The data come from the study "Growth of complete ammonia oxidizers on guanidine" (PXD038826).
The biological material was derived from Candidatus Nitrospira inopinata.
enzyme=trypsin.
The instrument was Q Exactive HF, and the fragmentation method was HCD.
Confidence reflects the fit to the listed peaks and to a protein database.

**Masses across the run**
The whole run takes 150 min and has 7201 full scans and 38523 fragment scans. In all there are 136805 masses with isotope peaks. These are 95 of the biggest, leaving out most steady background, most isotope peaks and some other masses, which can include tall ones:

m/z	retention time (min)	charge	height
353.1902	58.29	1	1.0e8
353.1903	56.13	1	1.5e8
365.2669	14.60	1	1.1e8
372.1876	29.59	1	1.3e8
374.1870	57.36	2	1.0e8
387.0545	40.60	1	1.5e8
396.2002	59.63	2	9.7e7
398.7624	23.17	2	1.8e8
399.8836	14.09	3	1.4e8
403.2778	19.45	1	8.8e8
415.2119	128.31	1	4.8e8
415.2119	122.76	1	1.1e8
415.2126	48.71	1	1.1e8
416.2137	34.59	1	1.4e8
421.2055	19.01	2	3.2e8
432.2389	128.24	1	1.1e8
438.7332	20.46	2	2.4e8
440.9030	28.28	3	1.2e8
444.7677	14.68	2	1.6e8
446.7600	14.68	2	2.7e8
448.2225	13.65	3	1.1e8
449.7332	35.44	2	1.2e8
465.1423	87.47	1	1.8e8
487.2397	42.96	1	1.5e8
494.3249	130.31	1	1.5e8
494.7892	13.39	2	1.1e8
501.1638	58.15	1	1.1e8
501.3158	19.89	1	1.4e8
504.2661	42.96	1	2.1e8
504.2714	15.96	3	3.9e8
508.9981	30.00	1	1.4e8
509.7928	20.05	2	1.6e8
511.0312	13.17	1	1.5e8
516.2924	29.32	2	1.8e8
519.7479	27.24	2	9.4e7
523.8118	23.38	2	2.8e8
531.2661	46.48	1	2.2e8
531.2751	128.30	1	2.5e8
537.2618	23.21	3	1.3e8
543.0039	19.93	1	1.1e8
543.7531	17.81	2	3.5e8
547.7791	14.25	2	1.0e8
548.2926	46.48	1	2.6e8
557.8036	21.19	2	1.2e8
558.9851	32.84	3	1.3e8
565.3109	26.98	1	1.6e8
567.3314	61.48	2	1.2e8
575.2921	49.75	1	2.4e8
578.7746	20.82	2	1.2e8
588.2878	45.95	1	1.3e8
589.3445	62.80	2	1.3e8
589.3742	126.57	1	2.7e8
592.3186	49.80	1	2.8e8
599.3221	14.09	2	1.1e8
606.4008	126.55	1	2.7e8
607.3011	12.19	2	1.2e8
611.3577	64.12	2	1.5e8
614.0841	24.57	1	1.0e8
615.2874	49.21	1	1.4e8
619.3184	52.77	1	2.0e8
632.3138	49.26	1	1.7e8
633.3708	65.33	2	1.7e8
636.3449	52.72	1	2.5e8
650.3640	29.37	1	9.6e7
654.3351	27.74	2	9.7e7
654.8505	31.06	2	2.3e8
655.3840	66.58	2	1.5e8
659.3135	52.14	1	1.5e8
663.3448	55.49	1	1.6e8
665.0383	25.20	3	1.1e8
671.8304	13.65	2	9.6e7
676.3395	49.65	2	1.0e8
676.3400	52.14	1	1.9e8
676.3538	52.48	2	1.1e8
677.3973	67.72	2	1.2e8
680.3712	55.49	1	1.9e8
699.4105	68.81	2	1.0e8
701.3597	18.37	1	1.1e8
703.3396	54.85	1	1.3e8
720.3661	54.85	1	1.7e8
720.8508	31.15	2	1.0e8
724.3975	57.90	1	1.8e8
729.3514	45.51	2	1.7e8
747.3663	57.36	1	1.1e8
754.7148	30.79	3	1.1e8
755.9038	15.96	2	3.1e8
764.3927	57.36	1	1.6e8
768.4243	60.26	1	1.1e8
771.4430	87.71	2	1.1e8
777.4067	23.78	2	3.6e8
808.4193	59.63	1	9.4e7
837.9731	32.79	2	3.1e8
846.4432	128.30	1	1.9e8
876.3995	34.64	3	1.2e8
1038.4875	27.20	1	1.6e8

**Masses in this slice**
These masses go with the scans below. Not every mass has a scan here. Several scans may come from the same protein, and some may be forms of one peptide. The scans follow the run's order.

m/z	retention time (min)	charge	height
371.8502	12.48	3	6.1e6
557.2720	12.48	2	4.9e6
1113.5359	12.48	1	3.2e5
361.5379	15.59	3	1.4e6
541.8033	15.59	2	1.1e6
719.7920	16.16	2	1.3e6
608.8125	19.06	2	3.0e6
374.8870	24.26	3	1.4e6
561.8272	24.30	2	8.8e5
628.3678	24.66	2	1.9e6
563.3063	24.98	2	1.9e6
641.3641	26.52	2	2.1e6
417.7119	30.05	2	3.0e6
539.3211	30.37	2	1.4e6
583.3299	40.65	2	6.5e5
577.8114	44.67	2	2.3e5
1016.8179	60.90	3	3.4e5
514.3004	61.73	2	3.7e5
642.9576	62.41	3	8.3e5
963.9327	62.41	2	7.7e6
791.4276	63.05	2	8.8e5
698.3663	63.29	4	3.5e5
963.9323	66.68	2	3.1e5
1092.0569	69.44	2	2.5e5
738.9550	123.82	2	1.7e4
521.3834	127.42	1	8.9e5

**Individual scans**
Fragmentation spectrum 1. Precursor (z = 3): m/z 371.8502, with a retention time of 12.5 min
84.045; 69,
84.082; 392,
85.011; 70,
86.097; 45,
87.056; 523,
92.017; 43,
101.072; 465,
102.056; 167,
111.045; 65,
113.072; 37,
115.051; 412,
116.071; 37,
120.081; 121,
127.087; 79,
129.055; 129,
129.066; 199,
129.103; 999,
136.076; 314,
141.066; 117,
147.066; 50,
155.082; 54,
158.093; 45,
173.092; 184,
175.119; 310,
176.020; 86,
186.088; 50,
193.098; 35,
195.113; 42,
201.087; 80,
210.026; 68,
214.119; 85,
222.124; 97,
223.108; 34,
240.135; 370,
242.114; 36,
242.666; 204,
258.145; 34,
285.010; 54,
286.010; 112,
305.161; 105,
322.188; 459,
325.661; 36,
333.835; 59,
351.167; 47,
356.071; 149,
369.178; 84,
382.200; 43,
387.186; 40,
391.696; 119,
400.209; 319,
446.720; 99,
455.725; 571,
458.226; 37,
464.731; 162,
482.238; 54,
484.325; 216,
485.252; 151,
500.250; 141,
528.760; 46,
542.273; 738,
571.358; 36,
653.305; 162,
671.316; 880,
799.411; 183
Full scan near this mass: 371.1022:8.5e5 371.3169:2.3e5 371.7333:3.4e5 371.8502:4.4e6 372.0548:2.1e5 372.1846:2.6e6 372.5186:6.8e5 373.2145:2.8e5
Assignments: 175.12 (y1); 322.19 (y2); 485.25 (y3); 542.27 (y4); 671.32 (y5); 799.41 (y6); 400.21 (y6 2+); 464.73 (y7 2+); 500.25 (y8 2+); 333.84 (y8 3+); 528.76 (y9 2+); 115.05 (b2); 186.09 (b3); 305.16 (y2-NH3); 653.31 (y5-H2O); 391.70 (y6-NH3 2+); 455.73 (y7-H2O 2+); 87.06 (a2); 158.09 (a3); 101.07 (internal-GA-CO); 129.07 (internal-GA); 173.09 (internal-AE-CO); 201.09 (internal-AE); 240.14 (internal-EK-H2O); 258.15 (internal-EK); 369.18 (internal-EKE-H2O); 387.19 (internal-EKE); 458.23 (internal-AEKE); 84.05 (E-H2O immonium); 84.08 (K-NH3 immonium); 102.06 (E immonium); 120.08 (F immonium); 136.08 (Y immonium)
Shortlist:
1. GGAEKEGYFR (very strong)

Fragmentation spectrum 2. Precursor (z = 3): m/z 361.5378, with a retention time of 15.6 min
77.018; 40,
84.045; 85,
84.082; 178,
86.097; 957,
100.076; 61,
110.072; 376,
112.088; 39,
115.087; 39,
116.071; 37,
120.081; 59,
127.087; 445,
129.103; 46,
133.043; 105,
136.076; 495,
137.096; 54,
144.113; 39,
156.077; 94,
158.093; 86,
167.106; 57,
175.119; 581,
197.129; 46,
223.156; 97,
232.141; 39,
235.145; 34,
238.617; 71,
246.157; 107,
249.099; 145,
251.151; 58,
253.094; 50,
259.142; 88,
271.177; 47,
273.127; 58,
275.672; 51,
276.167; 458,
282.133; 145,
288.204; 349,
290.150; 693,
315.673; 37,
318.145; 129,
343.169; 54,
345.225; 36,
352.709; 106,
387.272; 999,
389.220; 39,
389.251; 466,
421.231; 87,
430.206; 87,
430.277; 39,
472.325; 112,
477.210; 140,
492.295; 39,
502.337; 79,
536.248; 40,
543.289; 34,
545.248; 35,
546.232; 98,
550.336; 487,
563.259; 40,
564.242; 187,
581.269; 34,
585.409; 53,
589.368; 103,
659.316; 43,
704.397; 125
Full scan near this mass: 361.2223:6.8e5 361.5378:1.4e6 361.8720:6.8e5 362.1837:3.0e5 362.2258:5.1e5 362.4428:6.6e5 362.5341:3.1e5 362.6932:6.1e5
Assignments: 175.12 (y1); 276.17 (y2); 389.25 (y3); 502.34 (y4); 589.37 (y5); 704.40 (y6); 421.23 (y7 2+); 581.27 (b5); 158.09 (y1-NH3); 259.14 (y2-NH3); 477.21 (b4-NH3); 238.62 (b4-H2O 2+); 563.26 (b5-H2O); 564.24 (b5-NH3); 282.13 (b5-H2O 2+); 84.05 (Q-NH3 immonium); 86.10 (L/I immonium); 110.07 (H immonium); 112.09 (R-NH3 immonium)
Shortlist:
1. QIHDSLITR (very strong)

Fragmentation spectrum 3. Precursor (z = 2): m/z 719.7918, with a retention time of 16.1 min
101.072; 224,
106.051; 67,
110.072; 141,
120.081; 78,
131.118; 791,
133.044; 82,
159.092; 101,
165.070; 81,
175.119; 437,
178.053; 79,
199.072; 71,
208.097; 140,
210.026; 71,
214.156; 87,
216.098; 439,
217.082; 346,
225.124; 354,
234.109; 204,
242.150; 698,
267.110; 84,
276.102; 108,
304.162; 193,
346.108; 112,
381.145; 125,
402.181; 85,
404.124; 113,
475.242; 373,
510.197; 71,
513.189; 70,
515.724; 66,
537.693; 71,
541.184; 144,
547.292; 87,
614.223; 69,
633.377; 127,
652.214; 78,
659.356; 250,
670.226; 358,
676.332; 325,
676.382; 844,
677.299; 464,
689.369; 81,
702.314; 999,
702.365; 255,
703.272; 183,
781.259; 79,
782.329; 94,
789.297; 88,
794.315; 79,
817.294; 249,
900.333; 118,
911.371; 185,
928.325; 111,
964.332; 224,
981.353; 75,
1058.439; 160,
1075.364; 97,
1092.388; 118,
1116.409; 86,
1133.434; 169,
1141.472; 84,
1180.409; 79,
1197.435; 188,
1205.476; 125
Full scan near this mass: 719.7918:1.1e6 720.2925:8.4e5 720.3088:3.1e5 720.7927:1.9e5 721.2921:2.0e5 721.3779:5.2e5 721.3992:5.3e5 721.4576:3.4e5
Assignments: 106.05 (y1); 234.11 (y2); 381.15 (y3); 794.32 (y6); 1197.44 (y9); 242.15 (b2); 402.18 (b3); 782.33 (b6); 911.37 (b7); 1058.44 (b8); 1205.48 (b9); 216.10 (y2-H2O); 217.08 (y2-NH3); 1133.43 (y9-CH4SO); 1180.41 (y9-NH3); 225.12 (b2-NH3); 1141.47 (b9-CH4SO); 214.16 (a2); 404.12 (internal-QC(cam)D); 510.20 (internal-DQHE); 541.18 (internal-C(cam)DQH); 101.07 (Q immonium); 110.07 (H immonium); 120.08 (F immonium); 133.04 (C(cam) immonium)
Shortlist:
1. LQC(cam)DQHEFM(ox)QS (very strong)

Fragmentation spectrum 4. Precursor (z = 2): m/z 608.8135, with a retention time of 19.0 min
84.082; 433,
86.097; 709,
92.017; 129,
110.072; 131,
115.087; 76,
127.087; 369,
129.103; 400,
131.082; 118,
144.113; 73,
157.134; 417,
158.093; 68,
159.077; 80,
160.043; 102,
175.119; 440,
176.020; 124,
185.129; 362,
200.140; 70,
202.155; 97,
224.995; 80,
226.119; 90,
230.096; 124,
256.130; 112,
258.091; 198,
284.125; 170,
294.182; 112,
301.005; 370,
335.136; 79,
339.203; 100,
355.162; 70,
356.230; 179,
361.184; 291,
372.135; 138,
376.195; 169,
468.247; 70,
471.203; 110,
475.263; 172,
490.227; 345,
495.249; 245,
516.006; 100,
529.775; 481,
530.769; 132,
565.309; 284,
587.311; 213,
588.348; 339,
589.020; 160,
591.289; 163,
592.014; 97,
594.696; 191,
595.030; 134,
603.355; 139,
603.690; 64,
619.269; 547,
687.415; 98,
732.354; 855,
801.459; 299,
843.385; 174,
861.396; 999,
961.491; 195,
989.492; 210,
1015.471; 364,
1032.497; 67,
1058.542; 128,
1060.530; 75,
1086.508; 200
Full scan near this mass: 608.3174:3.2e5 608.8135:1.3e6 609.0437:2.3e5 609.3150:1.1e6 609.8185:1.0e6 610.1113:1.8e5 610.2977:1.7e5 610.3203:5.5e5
Assignments: 175.12 (y1); 376.20 (y3); 475.26 (y4); 588.35 (y5); 687.42 (y6); 801.46 (y7); 961.49 (y8); 1058.54 (y9); 529.78 (y9 2+); 159.08 (b2); 256.13 (b3); 158.09 (y1-NH3); 131.08 (a2); 372.14 (internal-PC(cam)N); 471.20 (internal-PC(cam)NV); 86.10 (L/I immonium)
Shortlist:
1. SAPC(cam)NVLVSNR (very strong)

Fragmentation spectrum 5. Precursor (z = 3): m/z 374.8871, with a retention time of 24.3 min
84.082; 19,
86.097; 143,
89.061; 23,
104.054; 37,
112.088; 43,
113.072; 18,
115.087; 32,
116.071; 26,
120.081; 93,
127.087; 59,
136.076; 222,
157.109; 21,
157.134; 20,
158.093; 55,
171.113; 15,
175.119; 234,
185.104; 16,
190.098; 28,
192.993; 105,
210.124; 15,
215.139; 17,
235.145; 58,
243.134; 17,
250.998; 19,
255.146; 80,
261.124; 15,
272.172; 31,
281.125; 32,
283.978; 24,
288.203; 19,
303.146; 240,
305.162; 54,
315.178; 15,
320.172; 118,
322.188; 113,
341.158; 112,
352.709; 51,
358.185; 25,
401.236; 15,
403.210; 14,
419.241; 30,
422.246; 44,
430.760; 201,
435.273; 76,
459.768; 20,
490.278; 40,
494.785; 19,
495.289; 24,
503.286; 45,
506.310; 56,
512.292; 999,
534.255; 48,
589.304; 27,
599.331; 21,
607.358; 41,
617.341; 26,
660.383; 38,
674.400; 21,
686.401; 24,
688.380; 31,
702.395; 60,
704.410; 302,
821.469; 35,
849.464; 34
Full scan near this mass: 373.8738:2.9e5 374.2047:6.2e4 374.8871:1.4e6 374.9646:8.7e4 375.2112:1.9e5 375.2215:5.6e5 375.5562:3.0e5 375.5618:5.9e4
Assignments: 175.12 (y1); 322.19 (y2); 435.27 (y3); 506.31 (y4); 607.36 (y5); 704.41 (y6); 352.71 (y6 2+); 430.76 (y7 2+); 512.29 (y8 2+); 419.24 (b3); 210.12 (b3 2+); 617.34 (b5); 688.38 (b6); 401.24 (b7 2+); 157.11 (y1-H2O); 158.09 (y1-NH3); 305.16 (y2-NH3); 686.40 (y6-H2O); 422.25 (y7-NH3 2+); 503.29 (y8-H2O 2+); 599.33 (b5-H2O); 235.15 (a2); 660.38 (a6); 320.17 (internal-YR); 86.10 (L/I immonium); 112.09 (R-NH3 immonium); 120.08 (F immonium); 136.08 (Y immonium)
Shortlist:
1. VYRPTALFR (very strong)

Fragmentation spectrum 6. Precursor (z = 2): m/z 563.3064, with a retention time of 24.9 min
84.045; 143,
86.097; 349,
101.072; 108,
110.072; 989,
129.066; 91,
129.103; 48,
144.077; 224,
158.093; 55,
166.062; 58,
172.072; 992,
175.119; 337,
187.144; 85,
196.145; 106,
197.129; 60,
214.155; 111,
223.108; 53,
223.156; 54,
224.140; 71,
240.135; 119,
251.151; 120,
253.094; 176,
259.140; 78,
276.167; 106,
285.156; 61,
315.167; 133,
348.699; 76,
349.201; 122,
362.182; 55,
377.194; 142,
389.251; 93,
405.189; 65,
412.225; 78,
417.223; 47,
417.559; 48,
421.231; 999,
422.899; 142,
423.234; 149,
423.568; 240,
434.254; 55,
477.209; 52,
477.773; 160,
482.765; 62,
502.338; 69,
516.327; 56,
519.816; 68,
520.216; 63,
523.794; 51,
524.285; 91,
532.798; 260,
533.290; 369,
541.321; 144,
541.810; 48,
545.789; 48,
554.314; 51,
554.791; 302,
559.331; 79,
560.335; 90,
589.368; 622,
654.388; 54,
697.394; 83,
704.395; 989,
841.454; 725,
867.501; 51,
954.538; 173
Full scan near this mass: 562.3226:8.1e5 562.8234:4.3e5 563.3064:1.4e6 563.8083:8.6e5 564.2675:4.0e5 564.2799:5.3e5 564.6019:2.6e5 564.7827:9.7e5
Relative to scan 2, the neutral mass is about 43.01 Da heavier. Shared peaks include scan 2's y1, y2, y3, y4, y5, y6 and y7 2+.
Assignments: 175.12 (y1); 276.17 (y2); 389.25 (y3); 502.34 (y4); 589.37 (y5); 704.40 (y6); 841.45 (y7); 421.23 (y7 2+); 954.54 (y8); 477.77 (y8 2+); 172.07 (b1); 285.16 (b2); 158.09 (y1-NH3); 259.14 (y2-NH3); 412.23 (y7-H2O 2+); 405.19 (b3-NH3); 520.22 (b4-NH3); 144.08 (a1); 554.79 (precursor-NH3 2+); 223.16 (internal-IH-CO); 251.15 (internal-IH); 253.09 (internal-HD); 84.05 (Q-NH3 immonium); 86.10 (L/I immonium); 101.07 (Q immonium); 110.07 (H immonium)
Shortlist:
1. (carb)-QIHDSLITR (strong)

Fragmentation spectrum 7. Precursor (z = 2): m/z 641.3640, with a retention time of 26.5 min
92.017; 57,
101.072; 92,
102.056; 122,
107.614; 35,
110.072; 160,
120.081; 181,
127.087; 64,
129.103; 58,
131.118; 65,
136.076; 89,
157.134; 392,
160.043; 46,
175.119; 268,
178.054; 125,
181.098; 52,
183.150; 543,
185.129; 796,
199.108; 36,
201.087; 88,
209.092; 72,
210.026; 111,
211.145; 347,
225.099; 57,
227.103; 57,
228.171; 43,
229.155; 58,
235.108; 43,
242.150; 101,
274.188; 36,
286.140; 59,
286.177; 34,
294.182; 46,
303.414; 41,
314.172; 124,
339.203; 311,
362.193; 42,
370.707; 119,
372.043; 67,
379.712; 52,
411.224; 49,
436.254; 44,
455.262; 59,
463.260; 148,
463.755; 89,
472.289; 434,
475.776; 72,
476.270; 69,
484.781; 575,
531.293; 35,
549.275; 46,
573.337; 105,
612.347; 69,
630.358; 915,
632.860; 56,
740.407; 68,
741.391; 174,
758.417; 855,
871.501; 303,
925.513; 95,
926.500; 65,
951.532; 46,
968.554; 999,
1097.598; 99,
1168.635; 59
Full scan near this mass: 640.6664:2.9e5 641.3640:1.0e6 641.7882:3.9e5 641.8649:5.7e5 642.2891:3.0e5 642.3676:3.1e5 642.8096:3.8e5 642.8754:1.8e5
Assignments: 175.12 (y1); 274.19 (y2); 472.29 (y4); 573.34 (y5); 630.36 (y6); 758.42 (y7); 379.71 (y7 2+); 871.50 (y8); 436.25 (y8 2+); 968.55 (y9); 484.78 (y9 2+); 1097.60 (y10); 1168.64 (y11); 185.13 (b2); 314.17 (b3); 411.22 (b4); 455.26 (y4-NH3); 612.35 (y6-H2O); 740.41 (y7-H2O); 741.39 (y7-NH3); 370.71 (y7-H2O 2+); 951.53 (y9-NH3); 475.78 (y9-H2O 2+); 476.27 (y9-NH3 2+); 157.13 (a2); 286.18 (a3); 181.10 (internal-TP-H2O); 183.15 (internal-PL-CO); 199.11 (internal-TP); 201.09 (internal-AE); 209.09 (internal-EP-H2O); 211.15 (internal-PL); 227.10 (internal-EP); 242.15 (internal-LQ); 339.20 (internal-PLQ); 101.07 (Q immonium); 102.06 (E immonium)
Shortlist:
1. LAEPLQGTPTVR (very strong)

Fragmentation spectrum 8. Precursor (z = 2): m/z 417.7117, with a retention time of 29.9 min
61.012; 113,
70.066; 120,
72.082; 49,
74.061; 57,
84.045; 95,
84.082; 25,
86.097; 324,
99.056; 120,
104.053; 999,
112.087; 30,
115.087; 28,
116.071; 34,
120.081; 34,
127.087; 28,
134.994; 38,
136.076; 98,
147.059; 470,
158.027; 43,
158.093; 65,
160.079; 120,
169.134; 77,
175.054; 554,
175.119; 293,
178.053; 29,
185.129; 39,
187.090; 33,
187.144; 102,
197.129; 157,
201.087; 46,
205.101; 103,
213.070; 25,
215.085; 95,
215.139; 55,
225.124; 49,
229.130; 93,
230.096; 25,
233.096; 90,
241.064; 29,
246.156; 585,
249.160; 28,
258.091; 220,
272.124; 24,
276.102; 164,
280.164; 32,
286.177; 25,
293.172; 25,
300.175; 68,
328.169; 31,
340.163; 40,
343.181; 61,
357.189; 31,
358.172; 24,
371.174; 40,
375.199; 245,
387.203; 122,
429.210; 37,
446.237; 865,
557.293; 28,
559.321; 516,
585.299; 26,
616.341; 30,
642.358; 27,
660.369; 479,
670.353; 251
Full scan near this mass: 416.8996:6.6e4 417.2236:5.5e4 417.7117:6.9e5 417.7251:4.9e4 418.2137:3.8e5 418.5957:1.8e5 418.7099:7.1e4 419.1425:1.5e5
Assignments: 175.12 (y1); 246.16 (y2); 375.20 (y3); 446.24 (y4); 559.32 (y5); 280.16 (y5 2+); 276.10 (b3); 158.09 (y1-NH3); 229.13 (y2-NH3); 357.19 (y3-H2O); 358.17 (y3-NH3); 429.21 (y4-NH3); 258.09 (b3-H2O); 371.17 (b4-H2O); 185.13 (internal-LA); 201.09 (internal-AE); 272.12 (internal-AEA); 84.05 (E-H2O immonium); 86.10 (L/I immonium); 104.05 (M immonium); 112.09 (R-NH3 immonium)
Shortlist:
1. GSMLAEAR (moderate)
2. GSMLEAAR (very weak)
Two adjacent residues could be the other way round.

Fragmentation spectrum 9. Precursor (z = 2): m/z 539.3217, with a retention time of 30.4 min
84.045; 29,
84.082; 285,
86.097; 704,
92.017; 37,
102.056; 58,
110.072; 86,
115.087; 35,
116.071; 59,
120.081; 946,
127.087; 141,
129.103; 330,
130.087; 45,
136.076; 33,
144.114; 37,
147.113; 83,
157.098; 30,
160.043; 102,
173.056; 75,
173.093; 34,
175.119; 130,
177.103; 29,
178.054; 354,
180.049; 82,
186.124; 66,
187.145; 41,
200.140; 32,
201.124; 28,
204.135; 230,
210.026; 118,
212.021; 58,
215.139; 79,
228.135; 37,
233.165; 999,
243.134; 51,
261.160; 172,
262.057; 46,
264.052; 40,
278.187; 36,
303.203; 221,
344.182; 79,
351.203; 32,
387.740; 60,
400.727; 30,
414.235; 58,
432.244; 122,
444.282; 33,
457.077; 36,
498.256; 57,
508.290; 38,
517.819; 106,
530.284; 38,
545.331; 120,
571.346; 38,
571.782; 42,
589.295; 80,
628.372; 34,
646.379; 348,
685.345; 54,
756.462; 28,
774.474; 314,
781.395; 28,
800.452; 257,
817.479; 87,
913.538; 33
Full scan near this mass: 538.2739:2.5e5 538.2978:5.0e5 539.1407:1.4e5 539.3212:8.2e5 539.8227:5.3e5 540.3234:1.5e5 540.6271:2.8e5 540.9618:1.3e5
Assignments: 147.11 (y1); 204.14 (y2); 303.20 (y3); 432.24 (y4); 545.33 (y5); 646.38 (y6); 817.48 (y7); 261.16 (b2); 129.10 (y1-H2O); 130.09 (y1-NH3); 186.12 (y2-H2O); 414.24 (y4-H2O); 800.45 (y7-NH3); 400.73 (y7-NH3 2+); 913.54 (y8-NH3); 233.17 (a2); 157.10 (internal-VG); 187.15 (internal-TI-CO); 215.14 (internal-TI); 243.13 (internal-IE); 344.18 (internal-TIE); 84.05 (E-H2O immonium); 84.08 (K-NH3 immonium); 86.10 (L/I immonium); 102.06 (E immonium); 120.08 (F immonium)
Shortlist:
1. FIK(carb)TIEVGK (moderate)
2. (carb)-FIKTIEVGK (very weak)
The fragments leave the site open.

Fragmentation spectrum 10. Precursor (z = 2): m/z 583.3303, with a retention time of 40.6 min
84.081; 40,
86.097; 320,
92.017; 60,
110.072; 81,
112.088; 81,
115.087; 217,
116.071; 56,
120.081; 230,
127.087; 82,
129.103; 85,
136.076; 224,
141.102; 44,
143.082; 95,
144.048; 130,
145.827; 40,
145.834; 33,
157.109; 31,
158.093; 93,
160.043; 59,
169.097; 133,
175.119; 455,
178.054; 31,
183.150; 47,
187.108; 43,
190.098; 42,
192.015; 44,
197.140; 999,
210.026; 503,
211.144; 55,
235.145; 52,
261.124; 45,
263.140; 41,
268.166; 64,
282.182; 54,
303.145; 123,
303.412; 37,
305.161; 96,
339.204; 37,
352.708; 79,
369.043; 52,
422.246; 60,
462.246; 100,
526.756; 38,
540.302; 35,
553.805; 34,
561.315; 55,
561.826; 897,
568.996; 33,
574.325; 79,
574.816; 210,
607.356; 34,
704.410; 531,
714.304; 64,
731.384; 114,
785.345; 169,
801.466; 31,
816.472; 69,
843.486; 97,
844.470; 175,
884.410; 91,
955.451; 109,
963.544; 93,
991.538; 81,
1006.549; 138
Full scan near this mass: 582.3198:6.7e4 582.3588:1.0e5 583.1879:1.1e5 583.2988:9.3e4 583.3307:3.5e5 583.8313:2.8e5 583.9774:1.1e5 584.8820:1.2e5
Relative to scan 5, the neutral mass is about 43.01 Da heavier. Shared peaks include that scan's y1, y5, y6 and y6 2+. Moved by the same mass: scan 5's b3 to 462.25, b6 to 731.38.
Assignments: 175.12 (y1); 607.36 (y5); 704.41 (y6); 352.71 (y6 2+); 143.08 (b1); 462.25 (b3); 731.38 (b6); 844.47 (b7); 991.54 (b8); 157.11 (y1-H2O); 158.09 (y1-NH3); 305.16 (y2-NH3); 843.49 (y7-NH3); 422.25 (y7-NH3 2+); 1006.55 (y8-NH3); 115.09 (a1); 816.47 (a7); 963.54 (a8); 574.33 (precursor-H2O 2+); 574.82 (precursor-NH3 2+); 86.10 (L/I immonium); 112.09 (R-NH3 immonium); 120.08 (F immonium); 136.08 (Y immonium)
Shortlist:
1. (carb)-VYRPTALFR (moderate)

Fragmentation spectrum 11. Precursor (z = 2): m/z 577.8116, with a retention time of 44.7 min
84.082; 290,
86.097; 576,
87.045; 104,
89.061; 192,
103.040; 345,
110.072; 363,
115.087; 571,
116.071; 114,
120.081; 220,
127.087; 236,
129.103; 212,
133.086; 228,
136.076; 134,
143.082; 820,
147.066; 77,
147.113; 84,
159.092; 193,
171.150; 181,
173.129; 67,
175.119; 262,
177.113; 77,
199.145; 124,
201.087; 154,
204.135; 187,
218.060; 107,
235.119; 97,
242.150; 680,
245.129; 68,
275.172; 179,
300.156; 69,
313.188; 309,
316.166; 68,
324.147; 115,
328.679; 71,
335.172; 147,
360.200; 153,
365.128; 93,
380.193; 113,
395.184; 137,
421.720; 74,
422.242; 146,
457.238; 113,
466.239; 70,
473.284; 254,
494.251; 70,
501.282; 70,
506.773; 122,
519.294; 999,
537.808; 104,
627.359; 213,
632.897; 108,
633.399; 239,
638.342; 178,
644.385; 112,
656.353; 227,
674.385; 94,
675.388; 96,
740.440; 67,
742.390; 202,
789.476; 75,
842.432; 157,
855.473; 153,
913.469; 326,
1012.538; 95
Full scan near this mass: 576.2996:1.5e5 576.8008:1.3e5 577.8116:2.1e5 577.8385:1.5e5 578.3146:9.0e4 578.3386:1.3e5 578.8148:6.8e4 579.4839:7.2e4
Assignments: 147.11 (y1); 204.14 (y2); 275.17 (y3); 422.24 (y4); 519.29 (y5); 656.35 (y6); 328.68 (y6 2+); 842.43 (y7); 421.72 (y7 2+); 913.47 (y8); 457.24 (y8 2+); 1012.54 (y9); 506.77 (y9 2+); 143.08 (b1); 242.15 (b2); 313.19 (b3); 129.10 (y1-H2O); 115.09 (a1); 235.12 (internal-HP); 245.13 (internal-PF); 316.17 (internal-PFA); 324.15 (internal-WH); 395.18 (internal-AWH); 494.25 (internal-VAWH); 84.08 (K-NH3 immonium); 110.07 (H immonium); 120.08 (F immonium); 159.09 (W immonium)
Shortlist:
1. (carb)-VVAWHPFAGK (strong)

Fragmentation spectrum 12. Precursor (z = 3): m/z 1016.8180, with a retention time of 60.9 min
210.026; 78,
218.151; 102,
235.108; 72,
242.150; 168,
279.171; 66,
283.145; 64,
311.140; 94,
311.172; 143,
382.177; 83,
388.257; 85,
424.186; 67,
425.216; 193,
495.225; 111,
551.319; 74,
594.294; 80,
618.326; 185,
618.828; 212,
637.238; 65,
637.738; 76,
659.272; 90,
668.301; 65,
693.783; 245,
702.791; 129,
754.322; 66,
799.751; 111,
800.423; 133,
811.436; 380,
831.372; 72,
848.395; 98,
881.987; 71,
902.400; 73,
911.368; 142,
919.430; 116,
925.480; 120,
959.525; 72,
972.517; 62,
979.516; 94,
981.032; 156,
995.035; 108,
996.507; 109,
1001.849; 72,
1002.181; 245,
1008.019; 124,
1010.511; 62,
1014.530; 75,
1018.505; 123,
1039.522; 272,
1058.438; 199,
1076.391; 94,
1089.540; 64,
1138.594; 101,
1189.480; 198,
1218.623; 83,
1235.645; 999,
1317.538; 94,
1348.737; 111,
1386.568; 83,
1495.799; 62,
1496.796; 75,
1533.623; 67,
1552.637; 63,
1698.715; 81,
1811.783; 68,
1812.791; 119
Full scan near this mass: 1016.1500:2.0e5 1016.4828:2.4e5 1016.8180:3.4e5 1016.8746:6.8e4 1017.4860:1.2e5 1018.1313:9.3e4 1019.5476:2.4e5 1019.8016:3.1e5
Assignments: 218.15 (y2); 388.26 (y4); 551.32 (y5); 811.44 (y7); 925.48 (y8); 1039.52 (y9); 1138.59 (y10); 1235.65 (y11); 618.33 (y11 2+); 1348.74 (y12); 1495.80 (y13); 242.15 (b2); 911.37 (b7); 1058.44 (b8); 1189.48 (b9); 1317.54 (b10); 659.27 (b10 2+); 702.79 (b11 2+); 1698.72 (b13); 1811.78 (b14); 1218.62 (y11-NH3); 1386.57 (b11-H2O); 693.78 (b11-H2O 2+); 1533.62 (b12-H2O); 235.11 (internal-SF); 311.17 (internal-PVN); 382.18 (internal-SFF); 424.19 (internal-PYY); 425.22 (internal-PVNN); 495.23 (internal-PYYA); 594.29 (internal-PYYAV); 618.83 (y11 2+ isotope); 1496.80 (y13 isotope); 1812.79 (b14 isotope)
Shortlist:
1. LQC(cam)DQHEFMQSFFLPVNNPYYAVAK with an M+2 precursor (very strong)

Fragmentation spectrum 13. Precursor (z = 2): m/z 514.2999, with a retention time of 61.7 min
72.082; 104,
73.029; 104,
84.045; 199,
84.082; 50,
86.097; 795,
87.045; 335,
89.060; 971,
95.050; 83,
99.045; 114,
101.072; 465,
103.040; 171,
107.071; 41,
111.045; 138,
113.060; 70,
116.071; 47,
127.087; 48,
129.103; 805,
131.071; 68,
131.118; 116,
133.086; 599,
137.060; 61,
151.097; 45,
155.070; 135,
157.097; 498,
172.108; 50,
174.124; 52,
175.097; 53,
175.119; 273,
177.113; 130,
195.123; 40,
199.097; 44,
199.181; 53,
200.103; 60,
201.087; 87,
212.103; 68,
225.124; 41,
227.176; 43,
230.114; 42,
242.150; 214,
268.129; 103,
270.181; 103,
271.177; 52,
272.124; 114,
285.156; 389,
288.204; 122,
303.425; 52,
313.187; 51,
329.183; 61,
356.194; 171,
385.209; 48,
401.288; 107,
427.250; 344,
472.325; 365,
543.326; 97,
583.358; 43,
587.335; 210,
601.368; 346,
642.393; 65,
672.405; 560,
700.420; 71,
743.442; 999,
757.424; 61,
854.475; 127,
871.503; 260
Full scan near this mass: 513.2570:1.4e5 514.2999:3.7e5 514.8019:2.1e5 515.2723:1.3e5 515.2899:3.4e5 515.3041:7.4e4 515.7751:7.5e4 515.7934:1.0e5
Assignments: 175.12 (y1); 288.20 (y2); 401.29 (y3); 472.33 (y4); 601.37 (y5); 672.41 (y6); 743.44 (y7); 871.50 (y8); 157.10 (b1); 285.16 (b2); 356.19 (b3); 271.18 (y2-NH3); 583.36 (y5-H2O); 854.48 (y8-NH3); 427.25 (y8-H2O 2+); 268.13 (b2-NH3); 129.10 (a1); 172.11 (internal-QA-CO); 199.18 (internal-LL-CO); 200.10 (internal-QA); 201.09 (internal-AE); 227.18 (internal-LL); 272.12 (internal-AAE); 385.21 (internal-AEAL); 84.05 (E-H2O immonium); 86.10 (L/I immonium); 101.07 (Q immonium)
Shortlist:
1. (carb)-IQAAEALLR (strong)

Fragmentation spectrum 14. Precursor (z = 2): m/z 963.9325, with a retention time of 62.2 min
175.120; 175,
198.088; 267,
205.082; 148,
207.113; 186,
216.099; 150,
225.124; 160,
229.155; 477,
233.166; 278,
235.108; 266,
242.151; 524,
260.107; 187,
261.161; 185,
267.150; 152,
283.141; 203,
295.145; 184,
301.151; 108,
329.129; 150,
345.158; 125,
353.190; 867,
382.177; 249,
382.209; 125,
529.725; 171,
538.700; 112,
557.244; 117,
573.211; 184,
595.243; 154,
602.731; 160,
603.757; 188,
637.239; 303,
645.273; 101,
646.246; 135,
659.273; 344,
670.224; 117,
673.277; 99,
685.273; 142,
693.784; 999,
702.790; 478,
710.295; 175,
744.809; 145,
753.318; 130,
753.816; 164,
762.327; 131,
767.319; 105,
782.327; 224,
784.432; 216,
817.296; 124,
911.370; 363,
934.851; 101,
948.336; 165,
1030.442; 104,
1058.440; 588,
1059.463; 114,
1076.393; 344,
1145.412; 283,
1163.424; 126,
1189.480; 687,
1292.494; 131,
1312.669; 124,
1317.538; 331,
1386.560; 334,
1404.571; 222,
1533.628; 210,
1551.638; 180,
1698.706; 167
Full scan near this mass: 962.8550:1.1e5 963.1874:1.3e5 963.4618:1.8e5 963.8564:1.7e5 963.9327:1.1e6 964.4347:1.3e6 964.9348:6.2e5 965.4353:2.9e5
Relative to scan 3, the neutral mass is about 488.28 Da heavier. Recurring here: that scan's b2, b6, b7 and b8.
Assignments: 229.16 (y2); 242.15 (b2); 645.27 (b5); 782.33 (b6); 911.37 (b7); 1058.44 (b8); 529.73 (b8 2+); 1189.48 (b9); 595.24 (b9 2+); 1317.54 (b10); 659.27 (b10 2+); 1404.57 (b11); 702.79 (b11 2+); 1551.64 (b12); 1698.71 (b13); 225.12 (b2-NH3); 1386.56 (b11-H2O); 693.78 (b11-H2O 2+); 1533.63 (b12-H2O); 767.32 (b12-H2O 2+); 1030.44 (a8); 198.09 (internal-QS-H2O); 207.11 (internal-SF-CO); 216.10 (internal-QS); 233.17 (internal-FL-CO); 235.11 (internal-SF); 260.11 (internal-MQ); 261.16 (internal-FL); 267.15 (internal-FF-CO); 295.15 (internal-FF); 382.18 (internal-SFF)
Shortlist:
1. LQC(cam)DQHEFMQSFFLP (very strong)

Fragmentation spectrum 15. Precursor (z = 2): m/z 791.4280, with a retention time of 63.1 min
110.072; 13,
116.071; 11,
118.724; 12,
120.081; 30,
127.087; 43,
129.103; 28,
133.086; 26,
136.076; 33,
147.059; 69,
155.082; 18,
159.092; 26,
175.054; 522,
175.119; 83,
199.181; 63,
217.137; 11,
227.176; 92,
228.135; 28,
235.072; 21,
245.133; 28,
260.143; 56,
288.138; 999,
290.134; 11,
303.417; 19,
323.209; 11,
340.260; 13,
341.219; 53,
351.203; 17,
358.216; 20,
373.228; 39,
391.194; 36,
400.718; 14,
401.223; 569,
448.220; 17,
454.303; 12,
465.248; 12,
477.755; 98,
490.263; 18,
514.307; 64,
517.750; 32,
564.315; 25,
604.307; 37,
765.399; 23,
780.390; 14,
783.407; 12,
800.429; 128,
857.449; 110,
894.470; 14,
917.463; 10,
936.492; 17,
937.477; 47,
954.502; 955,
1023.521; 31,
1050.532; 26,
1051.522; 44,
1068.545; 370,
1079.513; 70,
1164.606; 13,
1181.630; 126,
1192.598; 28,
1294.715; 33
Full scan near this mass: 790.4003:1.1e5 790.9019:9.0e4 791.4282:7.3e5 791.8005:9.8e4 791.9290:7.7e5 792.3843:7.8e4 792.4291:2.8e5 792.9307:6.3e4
Assignments: 175.12 (y1); 391.19 (y3); 490.26 (y4); 604.31 (y5); 800.43 (y7); 400.72 (y7 2+); 857.45 (y8); 954.50 (y9); 477.76 (y9 2+); 1068.55 (y10); 1181.63 (y11); 1294.72 (y12); 175.05 (b1); 288.14 (b2); 401.22 (b3); 514.31 (b4); 783.41 (y7-NH3); 936.49 (y9-H2O); 937.48 (y9-NH3); 1050.53 (y10-H2O); 1051.52 (y10-NH3); 1164.61 (y11-NH3); 765.40 (b7-NH3); 147.06 (a1); 260.14 (a2); 373.23 (a3); 127.09 (internal-PG-CO); 155.08 (internal-PG); 199.18 (internal-IL-CO); 227.18 (internal-IL); 228.14 (internal-LN); 340.26 (internal-ILL); 341.22 (internal-LLN); 351.20 (internal-PGPV); 454.30 (internal-ILLN); 465.25 (internal-PGPVN); 564.32 (internal-PGPVNV)
Shortlist:
1. (carb)-MILLNPGPVNVSER (strong)

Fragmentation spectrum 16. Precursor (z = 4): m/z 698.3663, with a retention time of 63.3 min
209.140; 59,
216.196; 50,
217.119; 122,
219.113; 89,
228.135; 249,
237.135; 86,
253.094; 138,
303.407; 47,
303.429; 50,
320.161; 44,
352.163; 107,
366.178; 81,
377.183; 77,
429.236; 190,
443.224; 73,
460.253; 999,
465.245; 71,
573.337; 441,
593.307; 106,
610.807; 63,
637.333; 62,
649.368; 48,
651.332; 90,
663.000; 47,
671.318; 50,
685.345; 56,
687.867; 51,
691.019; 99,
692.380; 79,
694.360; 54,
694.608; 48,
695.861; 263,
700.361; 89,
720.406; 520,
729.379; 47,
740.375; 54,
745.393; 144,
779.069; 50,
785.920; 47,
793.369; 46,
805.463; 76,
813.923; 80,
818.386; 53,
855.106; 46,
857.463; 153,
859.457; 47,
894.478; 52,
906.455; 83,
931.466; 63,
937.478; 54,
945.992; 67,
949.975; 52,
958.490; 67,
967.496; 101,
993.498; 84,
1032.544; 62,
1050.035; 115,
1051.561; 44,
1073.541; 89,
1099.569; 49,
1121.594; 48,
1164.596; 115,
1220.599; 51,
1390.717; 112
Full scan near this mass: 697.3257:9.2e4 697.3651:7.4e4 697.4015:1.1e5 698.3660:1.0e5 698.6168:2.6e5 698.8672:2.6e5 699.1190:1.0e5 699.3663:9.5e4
Assignments: 460.25 (y4); 573.34 (y5); 720.41 (y6); 857.46 (y7); 429.24 (y7 2+); 1073.54 (y9); 1220.60 (y10); 610.81 (y10 2+); 1390.72 (y12); 695.86 (y12 2+); 745.39 (y13 2+); 813.92 (y14 2+); 906.46 (y16 2+); 949.98 (y17 2+); 993.50 (y18 2+); 1050.04 (y19 2+); 700.36 (y19 3+); 1099.57 (y20 2+); 779.07 (y21 3+); 855.11 (y23 3+); 228.14 (b2); 593.31 (b5); 692.38 (b6); 805.46 (b7); 1164.60 (b11); 651.33 (b12 2+); 729.38 (b14 2+); 785.92 (b15 2+); 859.46 (b16 2+); 967.50 (b18 2+); 691.02 (b19 3+); 443.22 (y4-NH3); 1032.54 (b10-H2O); 958.49 (b18-H2O 2+); 209.14 (internal-HV-CO); 237.14 (internal-HV); 253.09 (internal-DH); 352.16 (internal-DHV); 366.18 (internal-LDH); 465.25 (internal-LDHV)
Shortlist:
1. (carb)-AILDHVLSSANHVGLFSEHFIPSTR (moderate)

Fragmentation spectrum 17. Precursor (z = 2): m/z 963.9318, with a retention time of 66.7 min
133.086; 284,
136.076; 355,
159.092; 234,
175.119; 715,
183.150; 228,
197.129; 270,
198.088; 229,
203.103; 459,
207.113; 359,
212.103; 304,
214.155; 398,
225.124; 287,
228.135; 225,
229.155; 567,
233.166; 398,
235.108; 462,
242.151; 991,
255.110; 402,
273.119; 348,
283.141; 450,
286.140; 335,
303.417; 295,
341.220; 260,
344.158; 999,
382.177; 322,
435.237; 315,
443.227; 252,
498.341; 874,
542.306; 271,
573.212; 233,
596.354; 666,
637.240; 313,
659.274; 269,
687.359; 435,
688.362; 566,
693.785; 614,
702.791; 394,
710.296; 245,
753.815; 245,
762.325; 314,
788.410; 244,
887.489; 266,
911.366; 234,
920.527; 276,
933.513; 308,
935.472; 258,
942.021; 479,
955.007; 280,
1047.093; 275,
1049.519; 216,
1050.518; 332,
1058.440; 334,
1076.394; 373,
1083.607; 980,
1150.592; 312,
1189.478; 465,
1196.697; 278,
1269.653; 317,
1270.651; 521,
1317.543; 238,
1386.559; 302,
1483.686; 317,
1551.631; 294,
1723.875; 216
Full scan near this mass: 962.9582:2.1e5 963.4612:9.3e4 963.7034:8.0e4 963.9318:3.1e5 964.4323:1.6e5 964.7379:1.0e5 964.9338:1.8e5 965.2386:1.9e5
Same precursor as scan 14, but 4 min later. Shared peaks include that scan's b7, b8, b9, b10, b10 2+, b11 2+, b12 and y2.
Assignments: 229.16 (y2); 242.15 (b2); 911.37 (b7); 1058.44 (b8); 1189.48 (b9); 1317.54 (b10); 659.27 (b10 2+); 702.79 (b11 2+); 1551.63 (b12); 225.12 (b2-NH3); 1386.56 (b11-H2O); 693.79 (b11-H2O 2+); 214.16 (a2); 382.18 (internal-SFF)
Shortlist:
1. LQC(cam)DQHEFMQSFFLP (very strong)

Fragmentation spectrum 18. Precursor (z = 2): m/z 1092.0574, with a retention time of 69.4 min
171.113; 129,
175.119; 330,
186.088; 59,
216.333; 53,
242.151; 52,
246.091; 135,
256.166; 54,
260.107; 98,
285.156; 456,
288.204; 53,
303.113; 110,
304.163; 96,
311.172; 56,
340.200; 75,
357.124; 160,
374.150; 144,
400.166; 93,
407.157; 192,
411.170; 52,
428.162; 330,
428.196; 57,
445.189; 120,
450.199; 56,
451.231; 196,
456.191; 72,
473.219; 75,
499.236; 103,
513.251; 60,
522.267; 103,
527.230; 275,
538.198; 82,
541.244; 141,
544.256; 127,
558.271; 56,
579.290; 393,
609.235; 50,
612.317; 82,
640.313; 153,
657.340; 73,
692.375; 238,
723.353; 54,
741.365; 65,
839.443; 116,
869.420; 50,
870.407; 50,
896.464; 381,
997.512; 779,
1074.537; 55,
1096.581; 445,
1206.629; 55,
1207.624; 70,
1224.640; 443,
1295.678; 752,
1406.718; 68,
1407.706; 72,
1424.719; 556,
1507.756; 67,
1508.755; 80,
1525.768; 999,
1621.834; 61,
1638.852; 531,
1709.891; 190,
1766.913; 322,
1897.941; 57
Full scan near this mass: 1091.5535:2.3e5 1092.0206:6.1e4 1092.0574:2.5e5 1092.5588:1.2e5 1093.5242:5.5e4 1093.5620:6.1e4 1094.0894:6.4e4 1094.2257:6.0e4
Assignments: 175.12 (y1); 304.16 (y2); 451.23 (y3); 522.27 (y4); 579.29 (y5); 692.38 (y6); 839.44 (y7); 896.46 (y8); 997.51 (y9); 1096.58 (y10); 1224.64 (y11); 1295.68 (y12); 1424.72 (y13); 1525.77 (y14); 1638.85 (y15); 1709.89 (y16); 1766.91 (y17); 1897.94 (y18); 171.11 (b2); 285.16 (b3); 473.22 (b5); 544.26 (b6); 657.34 (b7); 1206.63 (y11-H2O); 1207.62 (y11-NH3); 1406.72 (y13-H2O); 1407.71 (y13-NH3); 1507.76 (y14-H2O); 1508.76 (y14-NH3); 1621.83 (y15-NH3); 456.19 (b5-NH3); 527.23 (b6-NH3); 640.31 (b7-NH3); 741.37 (b8-NH3); 869.42 (b9-H2O); 870.41 (b9-NH3); 186.09 (internal-AN); 242.15 (internal-GAL); 246.09 (internal-NM); 260.11 (internal-MGA); 303.11 (internal-NMG); 374.15 (internal-ANMG)
Shortlist:
1. VANMGALTEAQVTGFLGAFER with an M+1 precursor (very strong)

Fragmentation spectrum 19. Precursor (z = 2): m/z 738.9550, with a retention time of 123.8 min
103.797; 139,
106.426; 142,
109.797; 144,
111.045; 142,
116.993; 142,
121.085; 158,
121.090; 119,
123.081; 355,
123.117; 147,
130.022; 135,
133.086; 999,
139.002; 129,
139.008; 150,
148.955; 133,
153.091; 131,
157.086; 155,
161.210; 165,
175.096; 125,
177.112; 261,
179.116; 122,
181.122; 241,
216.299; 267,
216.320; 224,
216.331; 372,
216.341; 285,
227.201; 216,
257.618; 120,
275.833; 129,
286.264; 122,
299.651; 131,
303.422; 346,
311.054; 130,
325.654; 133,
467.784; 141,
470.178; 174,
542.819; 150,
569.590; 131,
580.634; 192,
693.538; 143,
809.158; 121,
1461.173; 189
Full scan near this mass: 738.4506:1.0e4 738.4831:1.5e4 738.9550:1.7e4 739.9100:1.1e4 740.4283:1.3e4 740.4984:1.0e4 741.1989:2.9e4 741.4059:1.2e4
Assignments: no assignments
Shortlist: unidentified

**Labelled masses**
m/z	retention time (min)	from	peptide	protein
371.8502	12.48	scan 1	GGAEKEGYFR	Rhamnogalacturonan lyase domain-containing protein (A0A0S4L2P1)
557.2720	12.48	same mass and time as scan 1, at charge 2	GGAEKEGYFR	Rhamnogalacturonan lyase domain-containing protein (A0A0S4L2P1)
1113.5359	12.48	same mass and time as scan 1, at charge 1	GGAEKEGYFR	Rhamnogalacturonan lyase domain-containing protein (A0A0S4L2P1)
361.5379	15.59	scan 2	QIHDSLITR	Putative Universal stress protein UspA (Modular protein) (A0A0S4KPF7)
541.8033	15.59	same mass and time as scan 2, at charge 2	QIHDSLITR	Putative Universal stress protein UspA (Modular protein) (A0A0S4KPF7)
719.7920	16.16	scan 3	LQC(cam)DQHEFM(ox)QS	Rhamnogalacturonan lyase domain-containing protein (A0A0S4L2P1)
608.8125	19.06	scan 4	SAPC(cam)NVLVSNR	Putative Universal stress protein UspA (Modular protein) (A0A0S4KPF7)
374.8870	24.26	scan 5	VYRPTALFR	Glycoside hydrolase, family 15 (A0A0S4KWX0)
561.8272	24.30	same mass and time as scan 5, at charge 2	VYRPTALFR	Glycoside hydrolase, family 15 (A0A0S4KWX0)
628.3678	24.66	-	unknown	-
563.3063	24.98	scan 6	(carb)-QIHDSLITR	Putative Universal stress protein UspA (Modular protein) (A0A0S4KPF7)
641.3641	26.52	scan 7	LAEPLQGTPTVR	Glycoside hydrolase, family 15 (A0A0S4KWX0)
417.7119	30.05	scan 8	GSMLAEAR (uncertain)	-
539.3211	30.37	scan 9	FIK(carb)TIEVGK (site uncertain)	Rhamnogalacturonan lyase domain-containing protein (A0A0S4L2P1)
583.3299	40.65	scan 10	(carb)-VYRPTALFR (uncertain)	Glycoside hydrolase, family 15 (A0A0S4KWX0), if the peptide is right
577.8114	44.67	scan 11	(carb)-VVAWHPFAGK	Rhamnogalacturonan lyase domain-containing protein (A0A0S4L2P1)
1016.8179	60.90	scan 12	LQC(cam)DQHEFMQSFFLPVNNPYYAVAK with an M+2 precursor	Rhamnogalacturonan lyase domain-containing protein (A0A0S4L2P1)
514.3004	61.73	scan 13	(carb)-IQAAEALLR	Glycoside hydrolase, family 15 (A0A0S4KWX0)
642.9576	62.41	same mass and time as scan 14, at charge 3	LQC(cam)DQHEFMQSFFLP	Rhamnogalacturonan lyase domain-containing protein (A0A0S4L2P1)
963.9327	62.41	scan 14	LQC(cam)DQHEFMQSFFLP	Rhamnogalacturonan lyase domain-containing protein (A0A0S4L2P1)
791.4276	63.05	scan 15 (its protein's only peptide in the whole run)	(carb)-MILLNPGPVNVSER	phnW (rests on one peptide)
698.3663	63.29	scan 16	(carb)-AILDHVLSSANHVGLFSEHFIPSTR (uncertain)	Glycoside hydrolase, family 15 (A0A0S4KWX0), if the peptide is right
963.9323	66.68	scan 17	LQC(cam)DQHEFMQSFFLP	Rhamnogalacturonan lyase domain-containing protein (A0A0S4L2P1)
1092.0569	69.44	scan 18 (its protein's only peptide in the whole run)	VANMGALTEAQVTGFLGAFER with an M+1 precursor	phnW (rests on one peptide)
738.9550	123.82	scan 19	unknown	-
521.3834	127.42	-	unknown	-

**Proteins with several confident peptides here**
- Scans 1, 3, 9, 11, 12, 14 and 17: 6 peptides of Rhamnogalacturonan lyase domain-containing protein (NITINOP_3350, A0A0S4L2P1, Candidatus Nitrospira). These scans cover residues 70-78, 181-215 and 232-241 of its 264 residues.
- Scans 2, 4 and 6: 2 peptides of Putative Universal stress protein UspA (Modular protein) (NITINOP_1332, A0A0S4KPF7, Candidatus Nitrospira). These scans cover residues 70-78 and 319-329 of its 700 residues.
- Scans 5, 7 and 13: 3 peptides of Glycoside hydrolase, family 15 (NITINOP_2748, A0A0S4KWX0, Candidatus Nitrospira). These scans cover residues 98-118 and 437-445 of its 594 residues. Scans 10 and 16 may belong here too.
- Scans 15 and 18: 2 peptides of 2-aminoethylphosphonate--pyruvate transaminase (phnW, A0A0S4KSK7, Candidatus Nitrospira). These scans cover residues 1-14 and 335-355 of its 360 residues.